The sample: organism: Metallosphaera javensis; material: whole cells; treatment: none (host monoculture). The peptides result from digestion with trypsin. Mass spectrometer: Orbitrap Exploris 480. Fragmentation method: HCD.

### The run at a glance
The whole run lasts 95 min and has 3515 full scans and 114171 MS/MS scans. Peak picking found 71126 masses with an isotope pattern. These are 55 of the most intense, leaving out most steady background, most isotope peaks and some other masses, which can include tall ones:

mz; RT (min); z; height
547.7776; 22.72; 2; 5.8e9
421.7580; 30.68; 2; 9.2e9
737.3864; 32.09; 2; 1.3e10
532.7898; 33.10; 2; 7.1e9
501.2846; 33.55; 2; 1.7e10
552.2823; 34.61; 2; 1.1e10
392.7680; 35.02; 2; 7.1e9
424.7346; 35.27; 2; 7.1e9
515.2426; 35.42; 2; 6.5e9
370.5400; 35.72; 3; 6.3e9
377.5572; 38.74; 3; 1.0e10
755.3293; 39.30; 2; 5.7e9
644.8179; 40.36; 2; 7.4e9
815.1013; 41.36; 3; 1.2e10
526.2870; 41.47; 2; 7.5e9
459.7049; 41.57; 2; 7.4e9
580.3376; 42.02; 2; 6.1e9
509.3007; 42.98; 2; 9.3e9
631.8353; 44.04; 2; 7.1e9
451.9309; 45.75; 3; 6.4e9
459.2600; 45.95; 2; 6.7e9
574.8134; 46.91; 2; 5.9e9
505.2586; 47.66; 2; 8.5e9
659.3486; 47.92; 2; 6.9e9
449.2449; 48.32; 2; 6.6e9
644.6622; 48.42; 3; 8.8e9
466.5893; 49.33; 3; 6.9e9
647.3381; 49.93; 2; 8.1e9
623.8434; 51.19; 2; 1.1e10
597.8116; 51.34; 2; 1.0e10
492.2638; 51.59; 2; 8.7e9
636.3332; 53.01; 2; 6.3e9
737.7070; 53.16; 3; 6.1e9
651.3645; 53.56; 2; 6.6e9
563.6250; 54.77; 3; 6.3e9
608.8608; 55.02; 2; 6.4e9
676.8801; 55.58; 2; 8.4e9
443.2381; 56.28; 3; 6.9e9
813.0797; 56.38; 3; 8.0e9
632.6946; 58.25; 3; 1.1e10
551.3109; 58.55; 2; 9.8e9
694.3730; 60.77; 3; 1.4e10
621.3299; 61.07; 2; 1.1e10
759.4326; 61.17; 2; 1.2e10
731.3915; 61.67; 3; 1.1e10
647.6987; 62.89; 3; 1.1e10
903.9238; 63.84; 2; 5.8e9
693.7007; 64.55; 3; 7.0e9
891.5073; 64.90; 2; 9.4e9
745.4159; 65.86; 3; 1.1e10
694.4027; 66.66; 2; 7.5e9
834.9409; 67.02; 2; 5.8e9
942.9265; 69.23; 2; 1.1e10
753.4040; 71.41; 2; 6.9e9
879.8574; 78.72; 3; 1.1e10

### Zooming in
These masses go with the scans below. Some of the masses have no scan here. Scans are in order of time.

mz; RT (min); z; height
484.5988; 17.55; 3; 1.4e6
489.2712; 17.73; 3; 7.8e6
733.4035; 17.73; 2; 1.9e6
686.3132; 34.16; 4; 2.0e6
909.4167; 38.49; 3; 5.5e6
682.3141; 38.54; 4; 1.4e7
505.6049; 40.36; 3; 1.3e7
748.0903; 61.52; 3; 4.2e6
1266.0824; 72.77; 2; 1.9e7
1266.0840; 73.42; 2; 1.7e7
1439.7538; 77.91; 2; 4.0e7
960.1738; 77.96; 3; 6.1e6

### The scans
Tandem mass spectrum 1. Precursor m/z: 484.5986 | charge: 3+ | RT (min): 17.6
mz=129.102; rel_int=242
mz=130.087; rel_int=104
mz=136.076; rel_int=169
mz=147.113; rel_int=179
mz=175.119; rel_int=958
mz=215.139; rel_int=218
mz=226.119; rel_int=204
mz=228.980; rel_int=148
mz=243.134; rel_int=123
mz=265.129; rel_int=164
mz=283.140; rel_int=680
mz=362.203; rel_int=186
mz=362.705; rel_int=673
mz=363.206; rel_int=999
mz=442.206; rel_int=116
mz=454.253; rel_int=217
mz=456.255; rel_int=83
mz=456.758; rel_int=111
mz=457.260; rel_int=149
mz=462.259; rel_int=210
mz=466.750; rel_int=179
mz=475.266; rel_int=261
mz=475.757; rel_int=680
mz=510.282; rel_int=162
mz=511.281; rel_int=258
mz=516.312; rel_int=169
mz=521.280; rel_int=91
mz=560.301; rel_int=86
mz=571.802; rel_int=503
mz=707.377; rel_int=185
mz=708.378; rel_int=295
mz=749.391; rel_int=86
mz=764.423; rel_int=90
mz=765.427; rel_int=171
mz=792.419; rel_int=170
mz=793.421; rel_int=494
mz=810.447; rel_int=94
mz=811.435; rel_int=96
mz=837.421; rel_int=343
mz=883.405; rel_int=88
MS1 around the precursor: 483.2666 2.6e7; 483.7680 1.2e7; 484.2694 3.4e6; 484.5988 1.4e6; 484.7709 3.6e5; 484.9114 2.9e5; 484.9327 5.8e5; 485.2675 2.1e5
Ion assignments:
147.113 y1
516.312 y5
793.421 y7
560.301 b6
129.102 y1-H2O
130.087 y1-NH3
136.076 Y immonium
Possible identities:
1. KSTGSVVNYPSGKK (75%)
2. anything else (25%)

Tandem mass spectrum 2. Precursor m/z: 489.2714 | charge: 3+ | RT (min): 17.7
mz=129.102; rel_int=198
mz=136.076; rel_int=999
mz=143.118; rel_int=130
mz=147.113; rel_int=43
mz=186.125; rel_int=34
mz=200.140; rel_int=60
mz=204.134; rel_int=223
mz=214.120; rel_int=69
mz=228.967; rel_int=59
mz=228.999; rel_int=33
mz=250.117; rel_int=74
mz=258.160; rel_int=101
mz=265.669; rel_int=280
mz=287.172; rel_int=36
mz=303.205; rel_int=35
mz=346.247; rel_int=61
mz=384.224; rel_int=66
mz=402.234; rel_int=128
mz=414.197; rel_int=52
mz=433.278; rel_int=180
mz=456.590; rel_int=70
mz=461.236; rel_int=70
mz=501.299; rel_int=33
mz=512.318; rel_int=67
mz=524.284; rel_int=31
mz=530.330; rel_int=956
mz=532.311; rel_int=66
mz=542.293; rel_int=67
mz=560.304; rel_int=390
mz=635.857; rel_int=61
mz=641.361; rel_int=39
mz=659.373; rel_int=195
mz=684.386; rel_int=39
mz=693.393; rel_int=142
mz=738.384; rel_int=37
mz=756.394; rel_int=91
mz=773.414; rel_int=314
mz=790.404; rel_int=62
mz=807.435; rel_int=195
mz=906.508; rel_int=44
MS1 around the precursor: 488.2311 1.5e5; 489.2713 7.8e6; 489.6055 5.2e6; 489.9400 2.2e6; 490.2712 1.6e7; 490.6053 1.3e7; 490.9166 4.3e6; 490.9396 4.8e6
Ion assignments:
147.113 y1
346.247 y3
433.278 y4
530.330 y5
265.669 y5^2
693.393 y6
807.435 y7
906.508 y8
461.236 b5
560.304 b6
659.373 b7
773.414 b8
129.102 y1-H2O
512.318 y5-H2O
790.404 y7-NH3
542.293 b6-H2O
641.361 b7-H2O
756.394 b8-NH3
532.311 a6
186.125 internal VN-CO
200.140 internal GK[Methyl]
214.120 internal VN
287.172 internal SGK[Methyl]
384.224 internal PSGK[Methyl]
136.076 Y immonium
Possible identities:
1. KSTGSVVNYPSGK[Methyl]K (85%)
2. anything else (15%)

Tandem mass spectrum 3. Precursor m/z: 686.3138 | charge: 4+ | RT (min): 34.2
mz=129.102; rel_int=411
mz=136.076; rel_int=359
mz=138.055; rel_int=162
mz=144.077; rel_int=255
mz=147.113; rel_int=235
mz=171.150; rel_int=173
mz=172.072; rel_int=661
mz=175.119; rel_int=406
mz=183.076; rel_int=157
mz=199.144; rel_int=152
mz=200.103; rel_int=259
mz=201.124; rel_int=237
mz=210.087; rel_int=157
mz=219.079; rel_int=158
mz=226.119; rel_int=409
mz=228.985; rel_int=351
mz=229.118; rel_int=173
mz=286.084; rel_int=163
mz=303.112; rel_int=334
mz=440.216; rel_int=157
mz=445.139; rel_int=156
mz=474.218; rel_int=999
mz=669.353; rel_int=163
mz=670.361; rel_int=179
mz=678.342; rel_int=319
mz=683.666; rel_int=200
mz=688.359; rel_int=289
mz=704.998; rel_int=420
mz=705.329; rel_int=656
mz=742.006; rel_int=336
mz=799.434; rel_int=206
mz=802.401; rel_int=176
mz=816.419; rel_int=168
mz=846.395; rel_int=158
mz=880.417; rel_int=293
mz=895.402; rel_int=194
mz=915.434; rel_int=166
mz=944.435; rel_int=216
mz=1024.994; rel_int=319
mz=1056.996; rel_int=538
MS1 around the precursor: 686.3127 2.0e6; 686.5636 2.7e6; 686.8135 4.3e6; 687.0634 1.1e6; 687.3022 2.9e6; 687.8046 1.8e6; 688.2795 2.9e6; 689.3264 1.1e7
Ion assignments:
175.119 y1
880.417 y7
944.435 y15^2
1056.996 y17^2
704.998 y17^3
172.072 b2
303.112 b3
816.419 y7-CH4SO
1024.994 y17-CH4SO^2
286.084 b3-NH3
144.077 a2
440.216 internal PQVD
136.076 Y immonium
705.329 y17^3 iso1
Possible identities:
1. NGMQAQPQVDKNYEQMGPM[Oxidation]MMK[Methyl]R (15%)
2. NGMQAQPQVDKNYEQMGPMM[Oxidation]MK[Methyl]R (15%)
3. NGMQAQPQVDKNYEQMGPMMM[Oxidation]K[Methyl]R (10%)
4. anything else (60%)
These differ only in where the modification sits.

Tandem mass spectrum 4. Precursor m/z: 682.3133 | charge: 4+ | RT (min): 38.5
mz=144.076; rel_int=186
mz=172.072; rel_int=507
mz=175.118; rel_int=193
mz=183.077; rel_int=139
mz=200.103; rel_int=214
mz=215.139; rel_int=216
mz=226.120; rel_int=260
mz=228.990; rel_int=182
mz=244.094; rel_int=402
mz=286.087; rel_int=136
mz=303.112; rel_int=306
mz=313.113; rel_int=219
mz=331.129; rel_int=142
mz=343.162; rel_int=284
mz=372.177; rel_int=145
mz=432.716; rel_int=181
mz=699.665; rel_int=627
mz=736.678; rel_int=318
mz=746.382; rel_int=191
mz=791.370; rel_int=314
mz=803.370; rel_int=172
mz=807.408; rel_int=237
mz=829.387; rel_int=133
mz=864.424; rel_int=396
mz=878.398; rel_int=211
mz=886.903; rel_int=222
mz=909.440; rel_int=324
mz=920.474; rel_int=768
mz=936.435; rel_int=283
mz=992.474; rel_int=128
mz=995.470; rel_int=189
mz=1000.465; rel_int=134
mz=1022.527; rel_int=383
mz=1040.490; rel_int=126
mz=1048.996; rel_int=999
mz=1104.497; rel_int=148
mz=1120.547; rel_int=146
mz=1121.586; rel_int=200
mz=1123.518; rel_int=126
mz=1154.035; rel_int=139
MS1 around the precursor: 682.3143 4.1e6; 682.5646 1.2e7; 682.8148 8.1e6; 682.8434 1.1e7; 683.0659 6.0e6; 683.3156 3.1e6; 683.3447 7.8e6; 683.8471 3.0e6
Ion assignments:
175.118 y1
807.408 y6
864.424 y7
432.716 y7^2
995.470 y8
1123.518 y9
829.387 y13^2
886.903 y14^2
936.435 y15^2
1000.465 y16^2
1048.996 y17^2
699.665 y17^3
172.072 b2
303.112 b3
1104.497 y18-NH3^2
286.087 b3-NH3
144.076 a2
200.103 internal QA
226.120 internal QP
343.162 internal QVD
Possible identities:
1. NGMQAQPQVDKNYEQMGPMMMK[Methyl]R (80%)
2. anything else (20%)

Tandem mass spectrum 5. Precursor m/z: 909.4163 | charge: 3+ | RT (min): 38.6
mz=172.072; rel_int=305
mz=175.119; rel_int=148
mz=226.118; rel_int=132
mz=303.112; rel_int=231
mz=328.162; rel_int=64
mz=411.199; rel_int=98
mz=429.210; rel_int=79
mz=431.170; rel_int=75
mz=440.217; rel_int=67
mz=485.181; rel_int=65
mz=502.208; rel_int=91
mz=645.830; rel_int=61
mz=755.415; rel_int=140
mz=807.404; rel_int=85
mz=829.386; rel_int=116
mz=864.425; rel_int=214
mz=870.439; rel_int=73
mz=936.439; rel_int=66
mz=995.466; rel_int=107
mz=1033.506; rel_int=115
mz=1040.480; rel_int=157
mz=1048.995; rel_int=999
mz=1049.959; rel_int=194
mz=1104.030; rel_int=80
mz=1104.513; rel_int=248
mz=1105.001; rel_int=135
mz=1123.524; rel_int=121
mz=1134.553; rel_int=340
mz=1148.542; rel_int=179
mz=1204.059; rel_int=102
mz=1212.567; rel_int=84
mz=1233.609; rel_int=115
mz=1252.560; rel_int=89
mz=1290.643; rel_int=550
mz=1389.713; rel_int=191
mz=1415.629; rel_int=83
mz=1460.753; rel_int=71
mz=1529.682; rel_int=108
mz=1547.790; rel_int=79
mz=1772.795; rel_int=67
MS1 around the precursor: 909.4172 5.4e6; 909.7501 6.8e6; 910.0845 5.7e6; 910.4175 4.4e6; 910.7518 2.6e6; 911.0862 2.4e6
Ion assignments:
175.119 y1
807.404 y6
864.425 y7
995.466 y8
1123.524 y9
1252.560 y10
1415.629 y11
1529.682 y12
829.386 y13^2
1772.795 y14
936.439 y15^2
1048.995 y17^2
1148.542 y19^2
1212.567 y20^2
172.072 b2
303.112 b3
431.170 b4
502.208 b5
1040.480 y17-NH3^2
1104.513 y18-NH3^2
1204.059 y20-NH3^2
485.181 b5-NH3
226.118 internal QP
328.162 internal QAQ
440.217 internal PQVD
Possible identities:
1. NGMQAQPQVDKNYEQMGPMMMK[Methyl]R (80%)
2. anything else (20%)

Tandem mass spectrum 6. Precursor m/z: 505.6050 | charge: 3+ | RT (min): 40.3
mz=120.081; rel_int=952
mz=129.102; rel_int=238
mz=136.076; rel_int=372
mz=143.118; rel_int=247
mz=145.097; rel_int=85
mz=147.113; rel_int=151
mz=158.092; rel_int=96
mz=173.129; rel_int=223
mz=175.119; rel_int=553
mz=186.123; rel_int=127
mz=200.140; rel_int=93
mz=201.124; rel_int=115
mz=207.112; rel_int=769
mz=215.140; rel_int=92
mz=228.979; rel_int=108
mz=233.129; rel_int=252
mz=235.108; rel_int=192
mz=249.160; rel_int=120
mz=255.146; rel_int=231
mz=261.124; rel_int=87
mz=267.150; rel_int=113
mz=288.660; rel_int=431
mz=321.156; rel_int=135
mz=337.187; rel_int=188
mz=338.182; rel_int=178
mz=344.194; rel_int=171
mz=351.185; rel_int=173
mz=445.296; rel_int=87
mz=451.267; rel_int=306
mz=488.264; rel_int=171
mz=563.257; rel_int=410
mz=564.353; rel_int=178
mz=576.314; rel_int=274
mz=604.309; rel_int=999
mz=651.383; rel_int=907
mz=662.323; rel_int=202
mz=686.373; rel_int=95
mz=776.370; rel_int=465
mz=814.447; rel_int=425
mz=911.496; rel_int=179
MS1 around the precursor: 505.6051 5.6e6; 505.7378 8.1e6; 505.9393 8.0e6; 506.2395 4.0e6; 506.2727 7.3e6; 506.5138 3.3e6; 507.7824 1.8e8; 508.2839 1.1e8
Ion assignments:
175.119 y1
338.182 y2
451.267 y3
651.383 y5
814.447 y6
911.496 y7
344.194 b4
604.309 b6
351.185 b7^2
158.092 y1-NH3
321.156 y2-NH3
576.314 a6
173.129 internal TV-CO
200.140 internal GK[Methyl]
201.124 internal TV
233.129 internal PY-CO
261.124 internal PY
136.076 Y immonium
Possible identities:
1. SGK[Methyl]GPYPYTVLYR (80%)
2. anything else (20%)

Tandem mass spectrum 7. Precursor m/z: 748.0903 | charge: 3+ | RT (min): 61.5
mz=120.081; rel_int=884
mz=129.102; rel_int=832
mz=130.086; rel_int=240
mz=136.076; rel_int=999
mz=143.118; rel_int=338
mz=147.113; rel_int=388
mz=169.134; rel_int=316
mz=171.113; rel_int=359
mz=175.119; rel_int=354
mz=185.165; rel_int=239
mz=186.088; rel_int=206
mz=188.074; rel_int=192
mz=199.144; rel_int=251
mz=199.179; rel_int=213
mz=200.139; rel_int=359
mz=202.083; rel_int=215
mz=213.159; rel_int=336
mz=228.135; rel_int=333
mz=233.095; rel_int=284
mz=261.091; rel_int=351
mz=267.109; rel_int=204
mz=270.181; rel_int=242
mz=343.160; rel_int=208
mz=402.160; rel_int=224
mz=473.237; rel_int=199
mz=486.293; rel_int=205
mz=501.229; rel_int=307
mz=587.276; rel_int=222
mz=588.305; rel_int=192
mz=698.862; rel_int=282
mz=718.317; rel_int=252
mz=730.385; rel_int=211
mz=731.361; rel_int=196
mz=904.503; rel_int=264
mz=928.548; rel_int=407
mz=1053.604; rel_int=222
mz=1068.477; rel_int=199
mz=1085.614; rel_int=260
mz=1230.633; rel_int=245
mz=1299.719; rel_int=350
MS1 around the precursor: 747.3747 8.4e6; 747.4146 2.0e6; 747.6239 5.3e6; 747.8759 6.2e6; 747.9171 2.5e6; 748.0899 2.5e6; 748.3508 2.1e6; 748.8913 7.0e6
Ion assignments:
147.113 y1
928.548 y10
1299.719 y14
261.091 b2
730.385 b7
904.503 b19^2
129.102 y1-H2O
130.086 y1-NH3
233.095 a2
Possible identities:
1. METAVVVVIGADKPGIVAGISSK selected as M+1 (85%)
2. anything else (15%)

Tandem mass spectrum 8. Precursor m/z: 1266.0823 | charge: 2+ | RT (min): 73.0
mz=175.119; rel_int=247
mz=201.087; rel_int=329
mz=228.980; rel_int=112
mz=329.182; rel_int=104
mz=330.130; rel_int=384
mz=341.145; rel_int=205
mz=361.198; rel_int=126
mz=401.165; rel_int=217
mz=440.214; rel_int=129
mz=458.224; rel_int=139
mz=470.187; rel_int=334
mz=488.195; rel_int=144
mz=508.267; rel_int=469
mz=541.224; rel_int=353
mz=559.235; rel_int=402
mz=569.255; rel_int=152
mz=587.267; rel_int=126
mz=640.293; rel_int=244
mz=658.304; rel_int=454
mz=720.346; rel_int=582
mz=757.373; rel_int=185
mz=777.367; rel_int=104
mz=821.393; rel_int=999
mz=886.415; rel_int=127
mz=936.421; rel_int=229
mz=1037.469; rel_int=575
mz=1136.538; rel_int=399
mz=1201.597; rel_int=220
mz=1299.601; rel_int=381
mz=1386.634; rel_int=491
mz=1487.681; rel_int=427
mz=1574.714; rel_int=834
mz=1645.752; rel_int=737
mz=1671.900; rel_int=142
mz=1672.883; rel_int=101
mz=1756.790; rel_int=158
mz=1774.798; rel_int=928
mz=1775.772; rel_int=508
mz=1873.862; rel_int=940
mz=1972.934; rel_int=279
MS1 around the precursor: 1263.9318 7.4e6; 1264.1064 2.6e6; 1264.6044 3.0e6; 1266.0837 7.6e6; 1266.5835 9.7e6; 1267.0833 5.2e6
Ion assignments:
175.119 y1
361.198 y2
508.267 y3
720.346 y5
821.393 y6
936.421 y7
1037.469 y8
1136.538 y9
1299.601 y10
1386.634 y11
1487.681 y12
1574.714 y13
1645.752 y14
1774.798 y15
1873.862 y16
1972.934 y17
201.087 b2
330.130 b3
401.165 b4
488.195 b5
559.235 b6
658.304 b7
757.373 b8
886.415 b9
1756.790 y15-H2O
470.187 b5-H2O
541.224 b6-H2O
640.293 b7-H2O
329.182 internal ASAV
Possible identities:
1. AEEASAVVEASTSYVTDTPDFWR (99%)

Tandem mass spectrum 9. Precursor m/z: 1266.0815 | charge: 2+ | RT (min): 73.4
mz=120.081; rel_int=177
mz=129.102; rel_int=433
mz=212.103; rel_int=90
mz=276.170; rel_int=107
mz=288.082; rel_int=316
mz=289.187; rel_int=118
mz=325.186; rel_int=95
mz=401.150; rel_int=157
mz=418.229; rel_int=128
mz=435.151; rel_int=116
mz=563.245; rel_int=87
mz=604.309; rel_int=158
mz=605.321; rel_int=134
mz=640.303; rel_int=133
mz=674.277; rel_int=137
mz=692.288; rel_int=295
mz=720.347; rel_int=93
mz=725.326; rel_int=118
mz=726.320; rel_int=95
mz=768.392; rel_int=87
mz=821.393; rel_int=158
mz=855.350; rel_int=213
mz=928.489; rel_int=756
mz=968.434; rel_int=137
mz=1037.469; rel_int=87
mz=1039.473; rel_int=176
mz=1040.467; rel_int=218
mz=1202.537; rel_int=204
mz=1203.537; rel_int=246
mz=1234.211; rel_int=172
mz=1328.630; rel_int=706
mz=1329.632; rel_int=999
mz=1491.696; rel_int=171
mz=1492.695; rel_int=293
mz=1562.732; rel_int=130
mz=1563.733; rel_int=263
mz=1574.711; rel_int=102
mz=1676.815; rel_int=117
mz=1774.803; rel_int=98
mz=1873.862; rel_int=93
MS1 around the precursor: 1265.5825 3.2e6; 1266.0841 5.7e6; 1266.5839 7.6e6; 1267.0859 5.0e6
Same precursor as scan 8 and at about the same time. Shared peaks include that scan's y5, y6, y8, y13, y15 and y16.
Ion assignments:
720.347 y5
821.393 y6
1037.469 y8
1574.711 y13
1774.803 y15
1873.862 y16
120.081 F immonium
Possible identities:
1. AEEASAVVEASTSYVTDTPDFWR (90%)

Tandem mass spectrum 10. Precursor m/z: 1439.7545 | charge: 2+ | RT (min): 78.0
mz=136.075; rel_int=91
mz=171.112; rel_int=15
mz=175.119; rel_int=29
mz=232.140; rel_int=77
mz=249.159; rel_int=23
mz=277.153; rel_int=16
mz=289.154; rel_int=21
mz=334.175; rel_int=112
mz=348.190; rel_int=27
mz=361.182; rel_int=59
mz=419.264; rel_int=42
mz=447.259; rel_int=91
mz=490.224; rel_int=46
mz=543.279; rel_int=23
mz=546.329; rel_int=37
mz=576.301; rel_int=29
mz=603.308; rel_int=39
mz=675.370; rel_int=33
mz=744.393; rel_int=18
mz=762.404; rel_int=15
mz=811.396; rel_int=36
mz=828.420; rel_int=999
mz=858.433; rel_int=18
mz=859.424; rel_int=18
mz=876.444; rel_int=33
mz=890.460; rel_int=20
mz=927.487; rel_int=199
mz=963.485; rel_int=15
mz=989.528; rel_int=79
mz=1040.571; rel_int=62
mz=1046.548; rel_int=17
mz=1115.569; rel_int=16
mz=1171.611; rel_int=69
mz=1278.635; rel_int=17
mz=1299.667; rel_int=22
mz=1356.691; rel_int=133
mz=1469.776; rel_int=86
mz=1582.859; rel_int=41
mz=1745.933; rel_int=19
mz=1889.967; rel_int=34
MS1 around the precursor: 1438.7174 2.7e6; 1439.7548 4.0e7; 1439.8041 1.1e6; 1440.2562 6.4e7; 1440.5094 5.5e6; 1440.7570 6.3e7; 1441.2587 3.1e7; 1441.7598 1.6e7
Ion assignments:
175.119 y1
232.140 y2
361.182 y3
490.224 y4
603.308 y5
828.420 y7
927.487 y8
1040.571 y9
1171.611 y10
1299.667 y11
1356.691 y12
1469.776 y13
1582.859 y14
1745.933 y15
1889.967 y17
171.112 b2
334.175 b3
447.259 b4
546.329 b5
675.370 b6
762.404 b7
876.444 b8
989.528 b9
1046.548 b10
811.396 y7-NH3
744.393 b7-H2O
858.433 b8-H2O
859.424 b8-NH3
1115.569 b11-H2O
1278.635 b12-H2O
419.264 a4
249.159 internal YI-CO
277.153 internal YI
348.190 internal AYI
136.075 Y immonium
Possible identities:
1. VAYIVESNLGSYILGQMIVPQLEEGR (99%)

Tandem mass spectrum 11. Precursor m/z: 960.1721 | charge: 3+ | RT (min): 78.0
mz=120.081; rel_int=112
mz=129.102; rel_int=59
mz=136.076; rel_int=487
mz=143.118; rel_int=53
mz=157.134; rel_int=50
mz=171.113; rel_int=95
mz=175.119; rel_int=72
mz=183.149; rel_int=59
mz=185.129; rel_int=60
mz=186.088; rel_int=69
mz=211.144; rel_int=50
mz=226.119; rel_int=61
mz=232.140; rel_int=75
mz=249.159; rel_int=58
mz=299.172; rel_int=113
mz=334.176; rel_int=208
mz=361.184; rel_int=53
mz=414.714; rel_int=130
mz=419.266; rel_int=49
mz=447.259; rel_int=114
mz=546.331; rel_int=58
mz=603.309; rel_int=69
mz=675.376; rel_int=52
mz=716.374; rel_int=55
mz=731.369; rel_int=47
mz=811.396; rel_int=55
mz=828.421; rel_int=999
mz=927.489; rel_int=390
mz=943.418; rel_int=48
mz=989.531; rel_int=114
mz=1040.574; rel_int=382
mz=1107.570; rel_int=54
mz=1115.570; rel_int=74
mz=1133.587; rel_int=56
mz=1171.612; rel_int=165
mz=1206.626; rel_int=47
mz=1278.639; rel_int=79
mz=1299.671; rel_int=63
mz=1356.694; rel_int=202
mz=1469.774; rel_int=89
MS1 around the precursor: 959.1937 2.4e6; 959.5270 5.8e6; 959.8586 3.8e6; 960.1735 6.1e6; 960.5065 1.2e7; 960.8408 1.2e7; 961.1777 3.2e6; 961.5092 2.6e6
Same neutral mass as scan 10, at another charge and at about the same time. The peaks in common include that scan's y5, y7, y8, y9, y10, y11, y12 and y13.
Ion assignments:
175.119 y1
232.140 y2
361.184 y3
603.309 y5
731.369 y6
828.421 y7
414.714 y7^2
927.489 y8
1040.574 y9
1171.612 y10
1299.671 y11
1356.694 y12
1469.774 y13
171.113 b2
334.176 b3
447.259 b4
546.331 b5
675.376 b6
989.531 b9
1133.587 b11
811.396 y7-NH3
1115.570 b11-H2O
1278.639 b12-H2O
143.118 a2
419.266 a4
186.088 internal GQ
226.119 internal PQ
299.172 internal LGQ
136.076 Y immonium
Possible identities:
1. VAYIVESNLGSYILGQMIVPQLEEGR (99%)

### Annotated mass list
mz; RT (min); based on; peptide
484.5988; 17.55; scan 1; KSTGSVVNYPSGKK (uncertain)
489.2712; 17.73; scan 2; KSTGSVVNYPSGK[Methyl]K
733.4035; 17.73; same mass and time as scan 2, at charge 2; KSTGSVVNYPSGK[Methyl]K
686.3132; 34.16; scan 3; NGMQAQPQVDKNYEQMGPM[Oxidation]MMK[Methyl]R (only a guess)
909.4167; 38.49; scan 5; NGMQAQPQVDKNYEQMGPMMMK[Methyl]R (uncertain)
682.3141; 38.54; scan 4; NGMQAQPQVDKNYEQMGPMMMK[Methyl]R (uncertain)
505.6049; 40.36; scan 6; SGK[Methyl]GPYPYTVLYR (uncertain)
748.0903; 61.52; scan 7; METAVVVVIGADKPGIVAGISSK selected as M+1
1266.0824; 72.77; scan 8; AEEASAVVEASTSYVTDTPDFWR
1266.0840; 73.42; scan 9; AEEASAVVEASTSYVTDTPDFWR
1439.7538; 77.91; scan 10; VAYIVESNLGSYILGQMIVPQLEEGR
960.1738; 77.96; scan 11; VAYIVESNLGSYILGQMIVPQLEEGR